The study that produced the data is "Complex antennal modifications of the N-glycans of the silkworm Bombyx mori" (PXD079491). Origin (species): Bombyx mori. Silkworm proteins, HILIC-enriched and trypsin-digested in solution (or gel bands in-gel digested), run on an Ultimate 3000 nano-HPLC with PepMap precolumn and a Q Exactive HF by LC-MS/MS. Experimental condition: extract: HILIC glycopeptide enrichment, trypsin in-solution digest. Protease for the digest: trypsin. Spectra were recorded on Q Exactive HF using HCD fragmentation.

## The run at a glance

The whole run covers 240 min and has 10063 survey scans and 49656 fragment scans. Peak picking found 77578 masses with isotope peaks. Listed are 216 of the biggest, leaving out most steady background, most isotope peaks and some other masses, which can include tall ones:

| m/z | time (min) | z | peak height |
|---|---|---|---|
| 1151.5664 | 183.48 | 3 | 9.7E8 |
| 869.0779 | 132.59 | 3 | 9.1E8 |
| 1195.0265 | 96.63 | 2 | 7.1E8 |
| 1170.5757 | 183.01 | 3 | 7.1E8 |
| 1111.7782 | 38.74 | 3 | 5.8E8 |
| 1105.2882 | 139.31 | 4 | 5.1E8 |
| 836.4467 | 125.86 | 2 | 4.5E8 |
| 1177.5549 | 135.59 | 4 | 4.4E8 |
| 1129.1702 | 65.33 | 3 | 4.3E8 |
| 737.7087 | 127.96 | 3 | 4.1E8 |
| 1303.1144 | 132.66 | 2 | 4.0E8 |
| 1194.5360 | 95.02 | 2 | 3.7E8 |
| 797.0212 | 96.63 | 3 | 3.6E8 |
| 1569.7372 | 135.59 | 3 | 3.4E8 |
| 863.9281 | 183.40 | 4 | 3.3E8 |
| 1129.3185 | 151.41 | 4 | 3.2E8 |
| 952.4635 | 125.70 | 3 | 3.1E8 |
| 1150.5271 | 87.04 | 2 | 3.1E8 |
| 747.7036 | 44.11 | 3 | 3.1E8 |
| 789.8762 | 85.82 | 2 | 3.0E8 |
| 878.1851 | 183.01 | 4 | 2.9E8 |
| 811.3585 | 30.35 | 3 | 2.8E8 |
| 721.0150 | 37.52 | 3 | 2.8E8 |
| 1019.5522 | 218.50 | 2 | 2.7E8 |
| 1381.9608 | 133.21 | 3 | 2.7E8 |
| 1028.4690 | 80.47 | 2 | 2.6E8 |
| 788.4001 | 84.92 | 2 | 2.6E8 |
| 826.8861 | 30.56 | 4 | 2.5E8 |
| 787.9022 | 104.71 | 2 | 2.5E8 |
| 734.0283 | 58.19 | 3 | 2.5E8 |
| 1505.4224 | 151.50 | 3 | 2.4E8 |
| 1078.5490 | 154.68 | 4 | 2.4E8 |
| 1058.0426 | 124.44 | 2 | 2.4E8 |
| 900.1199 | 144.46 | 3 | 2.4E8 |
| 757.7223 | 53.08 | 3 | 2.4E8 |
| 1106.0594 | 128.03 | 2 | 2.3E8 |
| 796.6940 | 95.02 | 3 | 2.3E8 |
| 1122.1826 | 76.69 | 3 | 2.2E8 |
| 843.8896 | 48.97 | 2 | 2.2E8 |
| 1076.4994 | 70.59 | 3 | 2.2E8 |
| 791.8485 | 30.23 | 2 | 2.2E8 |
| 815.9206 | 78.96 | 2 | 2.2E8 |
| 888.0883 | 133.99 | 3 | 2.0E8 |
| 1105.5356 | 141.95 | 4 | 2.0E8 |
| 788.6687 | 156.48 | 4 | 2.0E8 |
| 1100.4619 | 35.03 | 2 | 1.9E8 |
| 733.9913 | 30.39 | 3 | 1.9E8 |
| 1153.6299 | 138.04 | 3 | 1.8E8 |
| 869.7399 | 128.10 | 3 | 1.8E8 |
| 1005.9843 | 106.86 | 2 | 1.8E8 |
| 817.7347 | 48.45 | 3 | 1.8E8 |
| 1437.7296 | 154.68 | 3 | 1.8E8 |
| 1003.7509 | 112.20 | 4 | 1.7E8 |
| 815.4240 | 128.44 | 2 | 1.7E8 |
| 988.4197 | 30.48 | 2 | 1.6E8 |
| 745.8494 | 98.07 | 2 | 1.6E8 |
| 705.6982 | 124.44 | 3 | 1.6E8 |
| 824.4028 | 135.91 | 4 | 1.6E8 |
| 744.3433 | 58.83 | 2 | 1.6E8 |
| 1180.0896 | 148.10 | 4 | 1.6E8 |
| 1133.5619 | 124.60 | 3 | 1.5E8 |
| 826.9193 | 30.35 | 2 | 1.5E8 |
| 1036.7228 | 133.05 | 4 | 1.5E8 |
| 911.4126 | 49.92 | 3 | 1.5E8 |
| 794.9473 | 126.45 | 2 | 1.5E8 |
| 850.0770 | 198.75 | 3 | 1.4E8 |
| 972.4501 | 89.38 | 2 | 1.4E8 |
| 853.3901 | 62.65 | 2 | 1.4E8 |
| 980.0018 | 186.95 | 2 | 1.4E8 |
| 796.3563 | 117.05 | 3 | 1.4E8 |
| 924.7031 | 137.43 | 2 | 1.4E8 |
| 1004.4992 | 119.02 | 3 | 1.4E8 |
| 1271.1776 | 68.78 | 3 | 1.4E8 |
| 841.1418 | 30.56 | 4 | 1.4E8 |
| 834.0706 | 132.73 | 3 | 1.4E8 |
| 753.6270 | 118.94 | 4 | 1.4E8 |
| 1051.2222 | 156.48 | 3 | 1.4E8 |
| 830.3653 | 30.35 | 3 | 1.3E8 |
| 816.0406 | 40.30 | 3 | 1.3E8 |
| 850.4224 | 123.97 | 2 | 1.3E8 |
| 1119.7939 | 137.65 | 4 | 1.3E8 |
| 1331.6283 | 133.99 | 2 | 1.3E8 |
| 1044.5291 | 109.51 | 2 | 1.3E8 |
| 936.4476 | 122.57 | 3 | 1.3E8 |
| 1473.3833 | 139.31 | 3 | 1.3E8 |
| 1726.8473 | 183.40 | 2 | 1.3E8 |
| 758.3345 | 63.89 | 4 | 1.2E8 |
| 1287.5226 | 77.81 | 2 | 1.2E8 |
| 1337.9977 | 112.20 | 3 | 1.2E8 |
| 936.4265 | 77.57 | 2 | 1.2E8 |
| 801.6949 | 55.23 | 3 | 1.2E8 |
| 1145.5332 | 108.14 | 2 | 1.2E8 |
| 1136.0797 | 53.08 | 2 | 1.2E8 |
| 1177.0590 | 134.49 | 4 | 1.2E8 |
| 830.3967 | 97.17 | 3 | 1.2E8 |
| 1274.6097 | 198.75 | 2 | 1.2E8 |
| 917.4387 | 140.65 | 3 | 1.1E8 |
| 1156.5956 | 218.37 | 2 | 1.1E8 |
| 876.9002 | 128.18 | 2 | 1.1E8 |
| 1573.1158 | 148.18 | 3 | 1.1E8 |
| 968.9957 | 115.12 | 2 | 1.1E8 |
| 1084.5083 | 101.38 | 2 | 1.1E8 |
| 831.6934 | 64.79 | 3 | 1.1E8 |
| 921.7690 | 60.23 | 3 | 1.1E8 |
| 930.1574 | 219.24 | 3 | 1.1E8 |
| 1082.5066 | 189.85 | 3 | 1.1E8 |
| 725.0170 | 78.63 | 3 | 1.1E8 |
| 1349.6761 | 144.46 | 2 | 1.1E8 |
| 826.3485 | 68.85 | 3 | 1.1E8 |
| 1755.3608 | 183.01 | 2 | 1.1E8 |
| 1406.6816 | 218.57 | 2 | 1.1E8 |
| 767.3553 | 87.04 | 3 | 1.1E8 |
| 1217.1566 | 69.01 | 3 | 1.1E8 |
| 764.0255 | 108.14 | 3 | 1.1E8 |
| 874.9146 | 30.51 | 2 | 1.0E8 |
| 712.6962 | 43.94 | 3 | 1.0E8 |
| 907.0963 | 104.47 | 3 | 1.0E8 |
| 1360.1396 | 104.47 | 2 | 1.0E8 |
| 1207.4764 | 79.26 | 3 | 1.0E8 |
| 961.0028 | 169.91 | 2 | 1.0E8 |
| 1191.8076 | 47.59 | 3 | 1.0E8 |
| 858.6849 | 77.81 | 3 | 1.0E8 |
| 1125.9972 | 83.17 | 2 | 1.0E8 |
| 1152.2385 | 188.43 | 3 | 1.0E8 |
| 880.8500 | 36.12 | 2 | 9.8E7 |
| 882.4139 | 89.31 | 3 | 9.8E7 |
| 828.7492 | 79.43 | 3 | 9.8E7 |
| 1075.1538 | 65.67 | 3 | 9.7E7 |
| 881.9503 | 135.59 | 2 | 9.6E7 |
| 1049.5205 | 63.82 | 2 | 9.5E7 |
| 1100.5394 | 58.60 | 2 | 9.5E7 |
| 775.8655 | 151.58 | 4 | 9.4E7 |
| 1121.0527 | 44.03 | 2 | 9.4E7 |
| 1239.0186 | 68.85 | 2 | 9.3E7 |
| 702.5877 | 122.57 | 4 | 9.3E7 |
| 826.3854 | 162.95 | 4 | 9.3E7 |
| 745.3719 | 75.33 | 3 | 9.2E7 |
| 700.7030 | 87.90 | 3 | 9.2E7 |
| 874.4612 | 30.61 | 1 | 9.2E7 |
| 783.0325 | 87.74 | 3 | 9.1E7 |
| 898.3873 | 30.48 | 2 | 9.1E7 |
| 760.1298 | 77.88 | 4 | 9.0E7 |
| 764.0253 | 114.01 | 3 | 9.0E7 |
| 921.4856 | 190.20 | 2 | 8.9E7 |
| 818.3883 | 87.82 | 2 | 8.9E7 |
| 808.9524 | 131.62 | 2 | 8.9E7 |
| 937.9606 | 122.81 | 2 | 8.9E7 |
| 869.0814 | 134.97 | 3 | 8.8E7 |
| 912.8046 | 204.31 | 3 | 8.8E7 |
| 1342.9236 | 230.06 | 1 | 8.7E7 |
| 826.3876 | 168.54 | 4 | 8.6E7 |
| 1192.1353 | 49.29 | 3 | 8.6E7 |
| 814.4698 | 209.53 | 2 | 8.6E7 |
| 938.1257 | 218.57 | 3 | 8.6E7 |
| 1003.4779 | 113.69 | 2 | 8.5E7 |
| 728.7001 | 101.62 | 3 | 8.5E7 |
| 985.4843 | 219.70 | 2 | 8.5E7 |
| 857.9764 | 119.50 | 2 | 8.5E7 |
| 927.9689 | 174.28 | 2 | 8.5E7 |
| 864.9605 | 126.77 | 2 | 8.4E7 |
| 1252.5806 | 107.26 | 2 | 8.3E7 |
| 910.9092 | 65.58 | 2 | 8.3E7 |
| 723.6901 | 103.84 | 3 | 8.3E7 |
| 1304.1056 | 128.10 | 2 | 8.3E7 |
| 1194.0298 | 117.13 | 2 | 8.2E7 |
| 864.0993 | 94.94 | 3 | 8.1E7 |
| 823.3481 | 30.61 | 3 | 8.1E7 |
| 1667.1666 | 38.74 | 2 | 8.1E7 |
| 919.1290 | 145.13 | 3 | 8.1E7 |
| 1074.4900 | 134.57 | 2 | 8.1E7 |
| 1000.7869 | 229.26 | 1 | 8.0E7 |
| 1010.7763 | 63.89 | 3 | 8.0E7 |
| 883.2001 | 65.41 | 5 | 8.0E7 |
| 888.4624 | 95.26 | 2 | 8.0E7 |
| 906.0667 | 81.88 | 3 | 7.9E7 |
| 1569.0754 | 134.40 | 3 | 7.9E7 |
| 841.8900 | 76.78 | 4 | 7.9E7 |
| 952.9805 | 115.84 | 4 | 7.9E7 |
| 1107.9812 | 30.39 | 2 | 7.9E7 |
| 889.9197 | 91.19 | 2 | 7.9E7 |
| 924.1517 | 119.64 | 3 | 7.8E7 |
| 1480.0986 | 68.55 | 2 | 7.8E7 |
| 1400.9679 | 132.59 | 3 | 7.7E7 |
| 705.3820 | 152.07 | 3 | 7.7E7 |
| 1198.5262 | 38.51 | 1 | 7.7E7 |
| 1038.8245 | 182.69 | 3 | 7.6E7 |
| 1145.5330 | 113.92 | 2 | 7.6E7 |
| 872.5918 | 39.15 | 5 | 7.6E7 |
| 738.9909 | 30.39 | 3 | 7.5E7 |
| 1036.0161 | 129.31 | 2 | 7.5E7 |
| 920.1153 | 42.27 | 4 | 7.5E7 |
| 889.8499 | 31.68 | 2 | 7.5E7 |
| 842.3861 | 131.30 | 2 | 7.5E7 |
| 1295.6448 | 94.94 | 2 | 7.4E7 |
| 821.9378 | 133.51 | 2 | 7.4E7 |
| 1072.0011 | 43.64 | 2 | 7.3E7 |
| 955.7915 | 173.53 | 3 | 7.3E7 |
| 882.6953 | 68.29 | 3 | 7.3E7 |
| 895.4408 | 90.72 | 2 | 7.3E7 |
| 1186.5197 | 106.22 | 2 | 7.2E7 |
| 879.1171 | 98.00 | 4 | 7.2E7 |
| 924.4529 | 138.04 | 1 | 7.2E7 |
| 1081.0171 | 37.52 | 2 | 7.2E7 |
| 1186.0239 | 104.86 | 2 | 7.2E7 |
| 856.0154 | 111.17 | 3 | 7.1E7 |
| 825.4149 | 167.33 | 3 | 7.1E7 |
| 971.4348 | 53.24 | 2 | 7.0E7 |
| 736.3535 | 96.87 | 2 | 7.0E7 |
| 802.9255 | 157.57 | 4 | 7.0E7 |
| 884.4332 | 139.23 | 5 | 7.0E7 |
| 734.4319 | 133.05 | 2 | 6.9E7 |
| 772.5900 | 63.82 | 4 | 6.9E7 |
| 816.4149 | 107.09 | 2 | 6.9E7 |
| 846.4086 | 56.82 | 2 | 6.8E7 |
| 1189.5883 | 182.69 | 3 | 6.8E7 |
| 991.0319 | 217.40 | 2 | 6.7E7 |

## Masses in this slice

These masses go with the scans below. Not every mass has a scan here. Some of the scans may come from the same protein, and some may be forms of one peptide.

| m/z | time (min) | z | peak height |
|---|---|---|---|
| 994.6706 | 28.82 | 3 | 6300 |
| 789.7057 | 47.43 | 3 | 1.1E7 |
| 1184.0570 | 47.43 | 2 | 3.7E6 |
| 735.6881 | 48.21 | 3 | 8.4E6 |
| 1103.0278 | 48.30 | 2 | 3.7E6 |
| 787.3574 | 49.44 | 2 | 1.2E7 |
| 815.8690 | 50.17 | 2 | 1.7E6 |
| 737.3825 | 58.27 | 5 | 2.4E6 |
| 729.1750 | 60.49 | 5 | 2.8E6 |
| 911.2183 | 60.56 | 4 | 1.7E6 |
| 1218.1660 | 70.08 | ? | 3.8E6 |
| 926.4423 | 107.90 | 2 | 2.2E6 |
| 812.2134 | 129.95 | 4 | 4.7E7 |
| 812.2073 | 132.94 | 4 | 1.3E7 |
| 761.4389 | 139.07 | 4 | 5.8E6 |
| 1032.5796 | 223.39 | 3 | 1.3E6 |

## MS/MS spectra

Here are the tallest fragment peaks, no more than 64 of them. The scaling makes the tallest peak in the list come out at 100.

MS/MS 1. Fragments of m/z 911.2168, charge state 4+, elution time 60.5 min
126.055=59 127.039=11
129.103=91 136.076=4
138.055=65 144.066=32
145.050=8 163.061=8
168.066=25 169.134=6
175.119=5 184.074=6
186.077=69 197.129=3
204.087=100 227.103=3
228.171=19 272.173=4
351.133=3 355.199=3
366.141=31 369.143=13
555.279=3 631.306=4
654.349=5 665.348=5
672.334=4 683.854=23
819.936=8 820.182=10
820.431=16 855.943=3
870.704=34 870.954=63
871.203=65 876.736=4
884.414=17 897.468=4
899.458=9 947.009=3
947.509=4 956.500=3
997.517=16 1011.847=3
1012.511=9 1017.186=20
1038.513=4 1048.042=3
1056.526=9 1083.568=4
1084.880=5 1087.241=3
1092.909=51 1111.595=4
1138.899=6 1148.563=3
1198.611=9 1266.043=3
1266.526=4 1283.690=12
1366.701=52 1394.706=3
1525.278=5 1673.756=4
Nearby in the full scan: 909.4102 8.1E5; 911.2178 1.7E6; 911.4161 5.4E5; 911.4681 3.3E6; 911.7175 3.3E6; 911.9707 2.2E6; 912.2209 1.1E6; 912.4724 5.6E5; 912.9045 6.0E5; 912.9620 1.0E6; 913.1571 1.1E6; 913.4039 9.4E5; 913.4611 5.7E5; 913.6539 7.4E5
Peptide candidates:
1. VKPEAEKVTEATPVSASSVPASVKPDEHASTK with O-linked sugar of composition HexNAc1Hex1 (+365.132 Da); the site is not settled (confidence 90%)
Source protein: Uncharacterized protein (101735445, A0A8R1WHE0)
Annotated peaks:
129.10	y1-H2O
138.06	HexNAc fragment oxonium
144.07	HexNAc fragment oxonium
168.07	HexNAc-2H2O oxonium
169.13	PV-CO internal
186.08	HexNAc-H2O oxonium
197.13	PV internal
204.09	HexNAc oxonium
227.10	PE internal
228.17	b2
355.20	KPE internal
366.14	HexHexNAc oxonium
555.28	PEAEK internal
654.35	b6
665.35	y20³⁺
672.33	y6
683.85	y13²⁺
819.94	Y0⁴⁺
820.18	Y0⁴⁺ 13C
820.43	Y0⁴⁺ 13C2
855.94	y17²⁺
870.70	Y1⁴⁺
870.95	Y1⁴⁺ 13C
871.20	Y1⁴⁺ 13C2
884.41	y8
897.47	b18-H2O²⁺
899.46	y18²⁺
947.01	b19-H2O²⁺
947.51	b19-H2O²⁺ 13C
997.52	y20²⁺
1012.51	y9
1017.19	y30³⁺
1048.04	y21²⁺
1083.57	b22²⁺
1092.91	Y0³⁺
1111.60	b10
1198.61	y11
1283.69	b12
1366.70	y13
1525.28	y30²⁺

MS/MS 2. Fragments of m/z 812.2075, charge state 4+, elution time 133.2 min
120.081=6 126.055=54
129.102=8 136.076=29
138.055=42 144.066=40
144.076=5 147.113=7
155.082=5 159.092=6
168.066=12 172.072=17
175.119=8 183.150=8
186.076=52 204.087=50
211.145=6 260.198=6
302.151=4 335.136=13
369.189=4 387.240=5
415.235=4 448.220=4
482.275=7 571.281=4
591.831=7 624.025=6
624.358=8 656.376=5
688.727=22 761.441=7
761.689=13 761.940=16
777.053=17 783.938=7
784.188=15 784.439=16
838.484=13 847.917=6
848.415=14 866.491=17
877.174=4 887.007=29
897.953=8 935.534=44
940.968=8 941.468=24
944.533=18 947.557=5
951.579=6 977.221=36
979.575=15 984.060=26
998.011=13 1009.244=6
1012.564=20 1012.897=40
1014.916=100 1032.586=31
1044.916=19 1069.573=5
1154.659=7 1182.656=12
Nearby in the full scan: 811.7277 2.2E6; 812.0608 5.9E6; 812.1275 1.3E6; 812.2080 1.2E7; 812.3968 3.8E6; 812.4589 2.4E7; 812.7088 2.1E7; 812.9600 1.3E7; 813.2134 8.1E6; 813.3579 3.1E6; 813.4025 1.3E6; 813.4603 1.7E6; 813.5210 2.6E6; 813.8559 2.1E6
Peptide candidates: not identified

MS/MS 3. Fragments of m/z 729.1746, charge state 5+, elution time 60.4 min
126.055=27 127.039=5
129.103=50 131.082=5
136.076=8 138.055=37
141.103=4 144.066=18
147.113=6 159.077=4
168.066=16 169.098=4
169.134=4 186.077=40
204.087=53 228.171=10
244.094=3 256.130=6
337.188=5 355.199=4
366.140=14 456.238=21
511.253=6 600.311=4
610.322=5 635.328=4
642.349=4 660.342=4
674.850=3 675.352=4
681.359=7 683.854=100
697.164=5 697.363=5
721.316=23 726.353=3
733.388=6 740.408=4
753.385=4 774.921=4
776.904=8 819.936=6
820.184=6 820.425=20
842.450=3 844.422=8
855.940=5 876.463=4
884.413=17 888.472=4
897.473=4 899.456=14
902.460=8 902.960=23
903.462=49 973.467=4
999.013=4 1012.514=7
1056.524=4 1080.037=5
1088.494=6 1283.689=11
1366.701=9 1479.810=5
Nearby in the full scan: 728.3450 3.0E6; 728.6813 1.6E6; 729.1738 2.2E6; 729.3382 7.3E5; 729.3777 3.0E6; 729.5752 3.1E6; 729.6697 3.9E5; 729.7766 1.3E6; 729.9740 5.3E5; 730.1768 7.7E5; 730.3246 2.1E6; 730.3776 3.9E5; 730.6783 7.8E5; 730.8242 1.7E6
Peptide candidates: no reliable match

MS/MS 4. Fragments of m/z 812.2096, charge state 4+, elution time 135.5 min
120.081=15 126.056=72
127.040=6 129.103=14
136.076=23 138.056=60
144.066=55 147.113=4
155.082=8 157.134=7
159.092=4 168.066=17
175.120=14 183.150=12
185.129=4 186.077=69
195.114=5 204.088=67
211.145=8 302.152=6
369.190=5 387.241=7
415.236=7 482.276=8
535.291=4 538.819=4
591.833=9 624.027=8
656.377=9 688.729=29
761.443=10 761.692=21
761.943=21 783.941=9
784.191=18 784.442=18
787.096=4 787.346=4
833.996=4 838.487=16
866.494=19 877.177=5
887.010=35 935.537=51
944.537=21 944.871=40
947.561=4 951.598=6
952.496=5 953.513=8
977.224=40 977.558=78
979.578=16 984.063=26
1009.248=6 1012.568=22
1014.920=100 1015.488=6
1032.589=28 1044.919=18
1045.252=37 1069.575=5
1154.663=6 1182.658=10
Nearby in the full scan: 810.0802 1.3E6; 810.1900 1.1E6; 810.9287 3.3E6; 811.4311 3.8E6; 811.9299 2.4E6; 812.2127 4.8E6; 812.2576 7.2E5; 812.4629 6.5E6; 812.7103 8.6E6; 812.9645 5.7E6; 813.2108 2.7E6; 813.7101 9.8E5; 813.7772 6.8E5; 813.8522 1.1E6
Peptide candidates: not identified

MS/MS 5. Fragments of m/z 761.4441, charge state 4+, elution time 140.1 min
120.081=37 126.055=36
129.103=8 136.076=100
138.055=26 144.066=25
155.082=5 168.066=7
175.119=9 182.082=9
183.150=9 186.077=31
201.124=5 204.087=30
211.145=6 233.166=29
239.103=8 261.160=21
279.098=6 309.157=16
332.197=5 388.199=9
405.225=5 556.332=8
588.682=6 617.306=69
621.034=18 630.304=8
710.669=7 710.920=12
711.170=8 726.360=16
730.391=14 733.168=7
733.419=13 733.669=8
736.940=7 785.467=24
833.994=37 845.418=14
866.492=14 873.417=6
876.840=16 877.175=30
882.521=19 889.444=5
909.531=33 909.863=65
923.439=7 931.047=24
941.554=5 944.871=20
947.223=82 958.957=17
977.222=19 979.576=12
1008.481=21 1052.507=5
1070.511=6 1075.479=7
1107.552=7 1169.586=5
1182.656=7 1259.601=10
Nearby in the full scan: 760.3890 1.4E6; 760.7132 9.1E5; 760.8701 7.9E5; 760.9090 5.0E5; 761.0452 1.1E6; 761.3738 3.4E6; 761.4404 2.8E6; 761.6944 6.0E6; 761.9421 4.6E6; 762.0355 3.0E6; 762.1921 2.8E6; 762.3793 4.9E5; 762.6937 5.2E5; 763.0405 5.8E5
Peptide candidates: no peptide assigned

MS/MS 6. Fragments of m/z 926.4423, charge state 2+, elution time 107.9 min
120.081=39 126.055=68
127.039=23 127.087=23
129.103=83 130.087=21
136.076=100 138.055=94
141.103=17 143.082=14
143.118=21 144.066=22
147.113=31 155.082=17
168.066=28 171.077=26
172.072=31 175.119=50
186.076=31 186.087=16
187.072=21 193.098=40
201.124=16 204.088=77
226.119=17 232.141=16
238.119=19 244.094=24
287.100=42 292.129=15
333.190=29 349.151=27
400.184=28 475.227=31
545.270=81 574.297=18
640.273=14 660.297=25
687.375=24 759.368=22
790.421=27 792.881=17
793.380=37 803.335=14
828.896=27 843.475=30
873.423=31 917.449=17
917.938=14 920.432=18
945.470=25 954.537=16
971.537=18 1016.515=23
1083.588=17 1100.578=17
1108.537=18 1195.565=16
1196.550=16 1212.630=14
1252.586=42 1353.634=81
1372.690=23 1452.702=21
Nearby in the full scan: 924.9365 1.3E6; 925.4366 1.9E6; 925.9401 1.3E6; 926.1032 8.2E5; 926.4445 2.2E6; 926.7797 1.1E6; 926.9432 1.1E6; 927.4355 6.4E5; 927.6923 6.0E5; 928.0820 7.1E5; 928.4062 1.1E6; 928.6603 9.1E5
Peptide candidates:
1. NGDLVTGSYSVVDPDGTR (confidence 99%)
Source protein: Larval cuticle protein (100101156, Q2F5V5)
Annotated peaks:
136.08	immonium Y
172.07	b2
175.12	y1
287.10	b3
333.19	y3
400.18	b4
545.27	y5
660.30	y6
759.37	y7
917.94	p-NH3²⁺
945.47	y9
1108.54	y10
1195.57	y11
1252.59	y12
1353.63	y13
1452.70	y14

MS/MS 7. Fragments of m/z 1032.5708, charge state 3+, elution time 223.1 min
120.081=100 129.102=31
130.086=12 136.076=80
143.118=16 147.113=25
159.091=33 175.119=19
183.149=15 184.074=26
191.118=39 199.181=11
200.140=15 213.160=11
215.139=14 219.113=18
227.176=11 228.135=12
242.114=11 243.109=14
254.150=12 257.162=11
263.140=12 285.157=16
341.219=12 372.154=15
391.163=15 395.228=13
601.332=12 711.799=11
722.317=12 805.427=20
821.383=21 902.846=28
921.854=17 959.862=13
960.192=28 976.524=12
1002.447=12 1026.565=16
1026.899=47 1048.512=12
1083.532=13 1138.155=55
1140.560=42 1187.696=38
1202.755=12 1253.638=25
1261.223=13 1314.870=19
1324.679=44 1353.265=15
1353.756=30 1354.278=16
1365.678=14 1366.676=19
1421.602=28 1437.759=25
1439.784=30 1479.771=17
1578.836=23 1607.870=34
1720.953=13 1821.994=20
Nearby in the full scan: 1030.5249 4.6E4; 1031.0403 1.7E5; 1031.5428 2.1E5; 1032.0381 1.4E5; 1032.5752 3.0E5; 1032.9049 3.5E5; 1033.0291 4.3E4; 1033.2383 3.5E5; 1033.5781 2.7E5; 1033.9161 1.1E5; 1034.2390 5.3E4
Peptide candidates:
1. AFDGPSFVGGIILTLGLLAIGFMGFKYYK (confidence 99%)
Source protein: Uncharacterized protein (101735445, A0A8R1WHE0)
Annotated peaks:
120.08	immonium F
129.10	y1-H2O
130.09	y1-NH3
136.08	immonium Y
147.11	y1
191.12	a2
199.18	II-CO internal
215.14	LT internal
219.11	b2
227.18	II internal
228.14	GGI internal
242.11	GPS internal
341.22	GGII internal
391.16	b4
601.33	y4
722.32	b7
805.43	y6
821.38	b8
959.86	y27³⁺
960.19	y27³⁺ 13C
1026.57	p-H2O³⁺
1026.90	p-NH3³⁺
1048.51	b11
1083.53	y8
1138.16	y21²⁺
1140.56	y9
1187.70	y22²⁺
1253.64	y10
1261.22	y23²⁺
1324.68	y11
1353.27	y25²⁺
1353.76	y25²⁺ 13C
1437.76	y12
1607.87	y14
1720.95	y15
1821.99	y16

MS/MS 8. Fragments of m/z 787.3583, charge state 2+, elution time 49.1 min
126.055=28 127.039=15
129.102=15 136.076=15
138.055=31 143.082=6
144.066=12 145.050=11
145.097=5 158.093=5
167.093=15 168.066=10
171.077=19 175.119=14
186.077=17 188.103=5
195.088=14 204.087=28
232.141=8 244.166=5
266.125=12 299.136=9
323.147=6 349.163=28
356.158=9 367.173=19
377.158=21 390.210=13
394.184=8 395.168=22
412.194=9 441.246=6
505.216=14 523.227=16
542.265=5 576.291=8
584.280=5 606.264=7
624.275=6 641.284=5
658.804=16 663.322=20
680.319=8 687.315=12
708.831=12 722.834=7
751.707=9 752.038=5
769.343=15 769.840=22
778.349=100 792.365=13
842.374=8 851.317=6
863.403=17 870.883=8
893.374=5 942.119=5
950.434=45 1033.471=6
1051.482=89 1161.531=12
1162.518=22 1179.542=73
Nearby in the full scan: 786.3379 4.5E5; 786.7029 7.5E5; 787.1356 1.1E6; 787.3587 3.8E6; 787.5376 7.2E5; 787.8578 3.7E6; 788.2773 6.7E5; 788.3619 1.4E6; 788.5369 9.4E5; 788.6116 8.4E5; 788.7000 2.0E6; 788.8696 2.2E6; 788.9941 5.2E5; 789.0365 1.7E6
Peptide candidates:
1. EAGHQTSAESWGTGR (confidence 99%)
Source protein: Large ribosomal subunit protein uL4 C-terminal domain-containing protein (692659, A0A8R2C6L3)
Annotated peaks:
158.09	y1-NH3
167.09	GH-CO internal
175.12	y1
195.09	GH internal
232.14	y2
266.13	HQ internal
323.15	GHQ internal
356.16	b7²⁺
367.17	a4
377.16	b4-H2O
390.21	y4
394.18	AGHQ internal
395.17	b4
505.22	b5-H2O
523.23	b5
576.29	y5
606.26	b6-H2O
624.28	b6
658.80	y12²⁺
663.32	y6
687.32	y13²⁺
722.83	y14²⁺
778.35	p-H2O²⁺
792.37	y7
863.40	y8
893.37	b9-H2O
950.43	y9
1033.47	y10-H2O
1051.48	y10
1161.53	y11-H2O
1162.52	y11-NH3
1179.54	y11

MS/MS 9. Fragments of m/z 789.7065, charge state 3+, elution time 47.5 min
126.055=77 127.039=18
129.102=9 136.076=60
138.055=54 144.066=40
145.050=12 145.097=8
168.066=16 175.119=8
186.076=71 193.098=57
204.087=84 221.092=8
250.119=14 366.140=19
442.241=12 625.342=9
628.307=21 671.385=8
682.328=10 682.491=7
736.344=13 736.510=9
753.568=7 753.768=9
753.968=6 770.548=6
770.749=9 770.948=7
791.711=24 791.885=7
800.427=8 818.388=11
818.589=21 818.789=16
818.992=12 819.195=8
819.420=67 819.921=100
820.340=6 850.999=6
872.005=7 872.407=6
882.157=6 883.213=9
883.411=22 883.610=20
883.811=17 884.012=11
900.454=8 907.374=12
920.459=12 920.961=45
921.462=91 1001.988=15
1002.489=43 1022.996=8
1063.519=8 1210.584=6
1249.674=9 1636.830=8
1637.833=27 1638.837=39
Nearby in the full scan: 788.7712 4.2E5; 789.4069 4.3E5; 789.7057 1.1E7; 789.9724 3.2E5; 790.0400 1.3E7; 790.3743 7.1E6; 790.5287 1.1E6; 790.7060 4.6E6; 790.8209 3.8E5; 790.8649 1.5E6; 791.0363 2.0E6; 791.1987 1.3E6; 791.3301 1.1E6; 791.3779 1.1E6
Peptide candidates: no peptide assigned

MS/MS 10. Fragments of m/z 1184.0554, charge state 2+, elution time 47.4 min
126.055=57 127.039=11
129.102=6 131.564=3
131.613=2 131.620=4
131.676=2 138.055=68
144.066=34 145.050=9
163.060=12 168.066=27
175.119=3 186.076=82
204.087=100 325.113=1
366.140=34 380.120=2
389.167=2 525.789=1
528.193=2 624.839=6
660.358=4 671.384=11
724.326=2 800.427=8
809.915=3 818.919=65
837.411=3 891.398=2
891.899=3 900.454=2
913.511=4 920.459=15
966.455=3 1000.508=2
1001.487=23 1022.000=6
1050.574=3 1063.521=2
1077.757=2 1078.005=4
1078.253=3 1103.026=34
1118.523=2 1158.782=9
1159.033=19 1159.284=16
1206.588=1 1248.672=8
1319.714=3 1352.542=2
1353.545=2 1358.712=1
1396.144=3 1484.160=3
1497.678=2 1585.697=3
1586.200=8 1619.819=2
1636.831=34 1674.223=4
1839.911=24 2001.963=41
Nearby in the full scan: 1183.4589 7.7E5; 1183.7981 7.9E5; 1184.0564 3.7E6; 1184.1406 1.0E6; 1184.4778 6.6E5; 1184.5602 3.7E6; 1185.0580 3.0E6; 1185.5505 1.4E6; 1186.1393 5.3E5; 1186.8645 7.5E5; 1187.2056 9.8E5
Peptide candidates:
1. STEAPTHIEPTVQAR with O-linked sugar of composition HexNAc2Hex2 (+730.264 Da) (unlocalised) (confidence 90%)
Source protein: Uncharacterized protein (101735445, A0A8R1WHE0)
Annotated peaks:
138.06	HexNAc fragment oxonium
144.07	HexNAc fragment oxonium
168.07	HexNAc-2H2O oxonium
175.12	y1
186.08	HexNAc-H2O oxonium
204.09	HexNAc oxonium
366.14	HexHexNAc oxonium
389.17	b4
525.79	y9²⁺
528.19	Hex2HexNAc oxonium
624.84	y11²⁺
660.36	y12²⁺
671.38	y6
724.33	b7
800.43	y7
818.92	Y0²⁺
837.41	b8
913.51	y8
920.46	Y1²⁺
966.46	b9
1050.57	y9
1248.67	y11
1319.71	y12
1636.83	Y0
1839.91	Y1

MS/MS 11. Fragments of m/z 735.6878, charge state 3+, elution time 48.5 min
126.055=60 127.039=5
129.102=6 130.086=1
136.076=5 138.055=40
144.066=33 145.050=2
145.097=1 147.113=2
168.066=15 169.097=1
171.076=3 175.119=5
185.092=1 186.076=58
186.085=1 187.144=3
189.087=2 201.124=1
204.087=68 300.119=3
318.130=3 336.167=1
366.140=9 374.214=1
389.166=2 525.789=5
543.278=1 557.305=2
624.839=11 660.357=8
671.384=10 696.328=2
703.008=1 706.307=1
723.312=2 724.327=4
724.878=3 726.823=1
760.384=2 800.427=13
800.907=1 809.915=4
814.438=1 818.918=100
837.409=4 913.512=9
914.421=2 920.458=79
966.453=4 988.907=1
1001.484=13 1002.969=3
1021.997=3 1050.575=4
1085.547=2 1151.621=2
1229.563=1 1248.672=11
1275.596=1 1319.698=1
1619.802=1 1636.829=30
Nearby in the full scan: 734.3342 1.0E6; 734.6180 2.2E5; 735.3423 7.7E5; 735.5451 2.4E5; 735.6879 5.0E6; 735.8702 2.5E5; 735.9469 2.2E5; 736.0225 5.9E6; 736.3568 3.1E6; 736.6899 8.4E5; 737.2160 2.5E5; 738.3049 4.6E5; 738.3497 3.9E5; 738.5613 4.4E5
Peptide candidates:
1. STEAPTHIEPTVQAR, carrying O-linked sugar of composition HexNAc2Hex1 (+568.212 Da) at an undetermined site (confidence 90%)
Source protein: Uncharacterized protein (101735445, A0A8R1WHE0)
Annotated peaks:
138.06	HexNAc fragment oxonium
144.07	HexNAc fragment oxonium
168.07	HexNAc-2H2O oxonium
169.10	AP internal
171.08	b2-H2O
175.12	y1
186.08	HexNAc-H2O oxonium
189.09	b2
201.12	TV internal
204.09	HexNAc oxonium
300.12	b3-H2O
318.13	b3
336.17	PTH internal
366.14	HexHexNAc oxonium
374.21	y3
389.17	b4
525.79	y9²⁺
557.31	y5-NH3
624.84	y11²⁺
660.36	y12²⁺
671.38	y6
696.33	a7
724.33	b7
724.88	y13²⁺
800.43	y7
818.92	Y0²⁺
837.41	b8
913.51	y8
920.46	Y1²⁺
966.45	b9
1050.58	y9
1151.62	y10
1248.67	y11
1319.70	y12
1636.83	Y0

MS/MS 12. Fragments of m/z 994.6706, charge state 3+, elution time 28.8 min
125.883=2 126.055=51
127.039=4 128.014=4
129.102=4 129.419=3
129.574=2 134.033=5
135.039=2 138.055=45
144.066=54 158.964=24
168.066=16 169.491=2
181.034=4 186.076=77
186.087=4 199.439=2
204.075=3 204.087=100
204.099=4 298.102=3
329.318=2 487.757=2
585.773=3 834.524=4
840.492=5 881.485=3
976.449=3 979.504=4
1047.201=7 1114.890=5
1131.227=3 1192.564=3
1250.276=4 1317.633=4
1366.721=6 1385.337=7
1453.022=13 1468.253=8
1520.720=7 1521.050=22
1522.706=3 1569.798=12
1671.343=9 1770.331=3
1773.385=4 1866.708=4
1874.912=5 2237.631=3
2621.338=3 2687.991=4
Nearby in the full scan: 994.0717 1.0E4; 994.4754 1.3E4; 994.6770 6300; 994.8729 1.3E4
Peptide candidates: no confident match

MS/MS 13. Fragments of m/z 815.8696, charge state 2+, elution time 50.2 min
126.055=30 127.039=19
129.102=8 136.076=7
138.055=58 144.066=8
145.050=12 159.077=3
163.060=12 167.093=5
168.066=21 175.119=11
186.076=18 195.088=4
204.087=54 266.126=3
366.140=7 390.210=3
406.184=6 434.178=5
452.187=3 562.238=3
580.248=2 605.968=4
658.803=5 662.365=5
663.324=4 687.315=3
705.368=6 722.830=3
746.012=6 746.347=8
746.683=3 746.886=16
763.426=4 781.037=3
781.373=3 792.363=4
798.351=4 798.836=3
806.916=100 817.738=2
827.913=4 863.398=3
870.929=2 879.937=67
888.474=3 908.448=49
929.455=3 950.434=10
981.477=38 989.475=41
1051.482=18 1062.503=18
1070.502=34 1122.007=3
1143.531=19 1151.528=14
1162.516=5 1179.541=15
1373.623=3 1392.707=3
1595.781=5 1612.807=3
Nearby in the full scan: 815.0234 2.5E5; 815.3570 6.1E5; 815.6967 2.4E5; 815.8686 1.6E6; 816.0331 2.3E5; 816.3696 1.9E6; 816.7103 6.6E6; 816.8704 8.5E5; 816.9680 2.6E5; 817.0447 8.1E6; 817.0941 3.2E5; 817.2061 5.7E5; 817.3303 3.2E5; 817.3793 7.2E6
Peptide candidates:
1. [Carbamidomethyl]-EAGHQTSAESWGTGR (confidence 30%)
2. E[Carbamidomethyl]AGHQTSAESWGTGR (confidence 5%)
The site of the modification is ambiguous.
Source protein: Large ribosomal subunit protein uL4 C-terminal domain-containing protein (692659, A0A8R2C6L3), if the peptide is right
Annotated peaks (best match):
159.08	a1
175.12	y1
390.21	y4
434.18	b4-H2O
452.19	b4
562.24	b5-H2O
580.25	b5
658.80	y12²⁺
663.32	y6
687.32	y13²⁺
722.83	y14²⁺
792.36	y7
863.40	y8
950.43	y9
1051.48	y10
1162.52	y11-NH3
1179.54	y11
1373.62	y13

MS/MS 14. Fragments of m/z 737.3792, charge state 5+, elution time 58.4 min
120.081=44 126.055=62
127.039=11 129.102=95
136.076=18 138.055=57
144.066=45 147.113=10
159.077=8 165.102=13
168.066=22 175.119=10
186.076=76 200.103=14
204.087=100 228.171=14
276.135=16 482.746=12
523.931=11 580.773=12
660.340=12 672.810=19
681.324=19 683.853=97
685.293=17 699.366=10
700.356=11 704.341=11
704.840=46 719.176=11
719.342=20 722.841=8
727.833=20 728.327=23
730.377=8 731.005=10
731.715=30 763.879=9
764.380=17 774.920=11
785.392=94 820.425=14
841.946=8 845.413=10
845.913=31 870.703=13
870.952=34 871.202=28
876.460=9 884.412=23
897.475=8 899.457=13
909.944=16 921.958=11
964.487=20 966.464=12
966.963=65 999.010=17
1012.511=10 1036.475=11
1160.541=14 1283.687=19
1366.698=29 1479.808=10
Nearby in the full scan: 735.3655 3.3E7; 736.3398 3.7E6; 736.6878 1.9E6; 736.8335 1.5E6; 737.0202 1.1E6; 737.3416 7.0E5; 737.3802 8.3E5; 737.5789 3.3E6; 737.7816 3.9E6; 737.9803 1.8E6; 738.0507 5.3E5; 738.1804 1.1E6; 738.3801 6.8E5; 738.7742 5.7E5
Peptide candidates: no peptide assigned

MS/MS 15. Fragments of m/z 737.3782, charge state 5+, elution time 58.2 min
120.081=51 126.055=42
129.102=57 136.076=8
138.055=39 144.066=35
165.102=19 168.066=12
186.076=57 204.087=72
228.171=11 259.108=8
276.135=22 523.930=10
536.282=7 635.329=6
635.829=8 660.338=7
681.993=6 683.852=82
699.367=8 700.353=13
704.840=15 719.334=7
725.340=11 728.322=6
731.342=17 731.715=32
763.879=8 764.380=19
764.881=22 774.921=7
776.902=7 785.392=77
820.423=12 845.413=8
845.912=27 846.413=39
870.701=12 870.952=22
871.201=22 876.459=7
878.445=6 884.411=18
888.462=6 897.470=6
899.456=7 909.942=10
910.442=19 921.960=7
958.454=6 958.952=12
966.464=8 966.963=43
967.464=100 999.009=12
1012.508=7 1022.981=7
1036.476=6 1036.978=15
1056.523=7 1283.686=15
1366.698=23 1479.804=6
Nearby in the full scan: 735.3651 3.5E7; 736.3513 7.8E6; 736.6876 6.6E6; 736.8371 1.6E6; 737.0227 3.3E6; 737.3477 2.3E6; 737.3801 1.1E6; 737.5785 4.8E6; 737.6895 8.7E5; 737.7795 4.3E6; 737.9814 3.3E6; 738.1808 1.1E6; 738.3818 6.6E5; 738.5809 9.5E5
Peptide candidates: no confident match

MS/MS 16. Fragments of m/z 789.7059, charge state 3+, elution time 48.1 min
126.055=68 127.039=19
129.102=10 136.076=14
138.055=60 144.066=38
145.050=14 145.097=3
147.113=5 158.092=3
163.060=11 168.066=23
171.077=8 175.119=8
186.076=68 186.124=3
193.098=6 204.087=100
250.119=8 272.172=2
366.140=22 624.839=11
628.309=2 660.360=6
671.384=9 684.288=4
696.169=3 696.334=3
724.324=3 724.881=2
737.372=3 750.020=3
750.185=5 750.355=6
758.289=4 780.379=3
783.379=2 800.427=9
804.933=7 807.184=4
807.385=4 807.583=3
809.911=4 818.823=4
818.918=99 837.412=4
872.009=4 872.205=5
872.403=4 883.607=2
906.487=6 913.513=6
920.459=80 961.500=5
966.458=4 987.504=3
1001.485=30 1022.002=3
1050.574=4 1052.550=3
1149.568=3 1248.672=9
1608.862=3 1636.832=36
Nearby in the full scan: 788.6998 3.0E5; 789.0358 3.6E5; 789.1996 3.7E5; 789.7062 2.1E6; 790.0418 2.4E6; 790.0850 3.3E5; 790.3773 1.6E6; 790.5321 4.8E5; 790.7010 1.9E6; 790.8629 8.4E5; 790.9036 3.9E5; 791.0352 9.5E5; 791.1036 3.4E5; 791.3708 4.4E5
Peptide candidates:
1. STEAPTHIEPTVQAR with O-linked sugar of composition HexNAc2Hex2 (+730.264 Da); the site is not settled (confidence 90%)
Source protein: Uncharacterized protein (101735445, A0A8R1WHE0)
Annotated peaks:
138.06	HexNAc fragment oxonium
144.07	HexNAc fragment oxonium
158.09	y1-NH3
168.07	HexNAc-2H2O oxonium
171.08	b2-H2O
175.12	y1
186.08	HexNAc-H2O oxonium
204.09	HexNAc oxonium
366.14	HexHexNAc oxonium
624.84	y11²⁺
660.36	y12²⁺
671.38	y6
696.33	a7
724.32	b7
724.88	y13²⁺
800.43	y7
818.92	Y0²⁺
837.41	b8
913.51	y8
920.46	Y1²⁺
966.46	b9
1050.57	y9
1248.67	y11
1636.83	Y0

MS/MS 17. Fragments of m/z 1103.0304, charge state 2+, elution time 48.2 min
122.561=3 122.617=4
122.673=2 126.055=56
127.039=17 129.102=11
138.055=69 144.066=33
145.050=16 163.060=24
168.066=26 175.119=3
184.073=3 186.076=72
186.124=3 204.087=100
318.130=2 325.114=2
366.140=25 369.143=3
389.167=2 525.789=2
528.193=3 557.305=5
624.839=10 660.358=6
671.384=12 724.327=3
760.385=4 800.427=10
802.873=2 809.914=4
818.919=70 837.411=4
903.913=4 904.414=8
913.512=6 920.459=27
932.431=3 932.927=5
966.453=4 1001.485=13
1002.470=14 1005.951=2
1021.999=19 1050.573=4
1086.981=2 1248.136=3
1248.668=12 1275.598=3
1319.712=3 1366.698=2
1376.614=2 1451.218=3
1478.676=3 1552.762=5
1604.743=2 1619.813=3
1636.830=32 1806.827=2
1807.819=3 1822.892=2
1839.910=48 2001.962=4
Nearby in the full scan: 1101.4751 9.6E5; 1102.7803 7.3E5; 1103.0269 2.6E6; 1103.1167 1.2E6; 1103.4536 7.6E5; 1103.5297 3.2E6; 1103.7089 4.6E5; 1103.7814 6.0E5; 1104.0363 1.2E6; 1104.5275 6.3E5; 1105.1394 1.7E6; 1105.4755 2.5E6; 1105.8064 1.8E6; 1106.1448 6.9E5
Peptide candidates:
1. STEAPTHIEPTVQAR, carrying O-linked sugar of composition HexNAc2Hex1 (+568.212 Da) at an undetermined site (confidence 90%)
Source protein: Uncharacterized protein (101735445, A0A8R1WHE0)
Annotated peaks:
138.06	HexNAc fragment oxonium
144.07	HexNAc fragment oxonium
168.07	HexNAc-2H2O oxonium
175.12	y1
186.08	HexNAc-H2O oxonium
204.09	HexNAc oxonium
318.13	b3
366.14	HexHexNAc oxonium
389.17	b4
525.79	y9²⁺
557.31	y5-NH3
624.84	y11²⁺
660.36	y12²⁺
671.38	y6
724.33	b7
800.43	y7
818.92	Y0²⁺
837.41	b8
913.51	y8
920.46	Y1²⁺
966.45	b9
1050.57	y9
1248.67	y11
1319.71	y12
1636.83	Y0
1839.91	Y1

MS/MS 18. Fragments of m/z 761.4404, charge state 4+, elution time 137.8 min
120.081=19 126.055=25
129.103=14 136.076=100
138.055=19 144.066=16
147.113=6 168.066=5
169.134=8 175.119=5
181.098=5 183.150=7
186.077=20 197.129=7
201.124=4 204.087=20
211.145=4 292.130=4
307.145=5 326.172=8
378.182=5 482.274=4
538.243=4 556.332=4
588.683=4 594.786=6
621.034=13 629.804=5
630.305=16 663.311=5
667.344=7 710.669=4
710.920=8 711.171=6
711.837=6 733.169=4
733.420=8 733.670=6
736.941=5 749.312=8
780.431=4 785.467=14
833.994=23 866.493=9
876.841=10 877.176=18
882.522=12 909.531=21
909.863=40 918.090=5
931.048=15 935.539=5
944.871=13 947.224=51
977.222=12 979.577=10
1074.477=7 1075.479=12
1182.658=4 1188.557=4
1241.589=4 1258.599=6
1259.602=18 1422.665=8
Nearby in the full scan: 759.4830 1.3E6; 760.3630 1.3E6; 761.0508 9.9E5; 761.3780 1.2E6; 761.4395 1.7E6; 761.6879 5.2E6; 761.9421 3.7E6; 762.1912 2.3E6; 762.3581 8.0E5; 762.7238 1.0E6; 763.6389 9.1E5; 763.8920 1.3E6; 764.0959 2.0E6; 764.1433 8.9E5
Peptide candidates: not identified

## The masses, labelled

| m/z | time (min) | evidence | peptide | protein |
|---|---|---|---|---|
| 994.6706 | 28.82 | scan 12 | no label | - |
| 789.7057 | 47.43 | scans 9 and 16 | STEAPTHIEPTVQAR + O-linked sugar of composition HexNAc2Hex2 (+730.264 Da) (site open) | Uncharacterized protein (A0A8R1WHE0) |
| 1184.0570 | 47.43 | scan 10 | STEAPTHIEPTVQAR with O-linked sugar of composition HexNAc2Hex2 (+730.264 Da); the site is not settled | Uncharacterized protein (A0A8R1WHE0) |
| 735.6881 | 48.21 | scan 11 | STEAPTHIEPTVQAR with O-linked sugar of composition HexNAc2Hex1 (+568.212 Da); the site is not settled | Uncharacterized protein (A0A8R1WHE0) |
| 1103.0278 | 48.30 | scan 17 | STEAPTHIEPTVQAR + O-linked sugar of composition HexNAc2Hex1 (+568.212 Da) (site open) | Uncharacterized protein (A0A8R1WHE0) |
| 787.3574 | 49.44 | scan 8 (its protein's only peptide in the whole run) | EAGHQTSAESWGTGR | Large ribosomal subunit protein uL4 C-terminal domain-containing protein (A0A8R2C6L3) (rests on one peptide) |
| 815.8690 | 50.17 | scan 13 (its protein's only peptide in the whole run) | [Carbamidomethyl]-EAGHQTSAESWGTGR (only a guess) | Large ribosomal subunit protein uL4 C-terminal domain-containing protein (A0A8R2C6L3), if the peptide is right (rests on one peptide) |
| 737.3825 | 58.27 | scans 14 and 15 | no label | - |
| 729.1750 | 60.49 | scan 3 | no label | - |
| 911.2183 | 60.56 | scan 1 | VKPEAEKVTEATPVSASSVPASVKPDEHASTK with O-linked sugar of composition HexNAc1Hex1 (+365.132 Da); the site is not settled | Uncharacterized protein (A0A8R1WHE0) |
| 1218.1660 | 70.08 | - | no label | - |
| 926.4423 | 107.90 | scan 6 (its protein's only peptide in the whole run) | NGDLVTGSYSVVDPDGTR | Larval cuticle protein (Q2F5V5) (rests on one peptide) |
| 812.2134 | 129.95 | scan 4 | no label | - |
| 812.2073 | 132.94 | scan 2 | no label | - |
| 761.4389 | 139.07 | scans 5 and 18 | no label | - |
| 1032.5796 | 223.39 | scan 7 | AFDGPSFVGGIILTLGLLAIGFMGFKYYK | Uncharacterized protein (A0A8R1WHE0) |

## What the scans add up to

- Scans 1, 7, 10, 11, 16 and 17: 3 peptides of Uncharacterized protein (101735445, A0A8R1WHE0). These scans cover residues 71-102 and 164-207 of its 217 residues.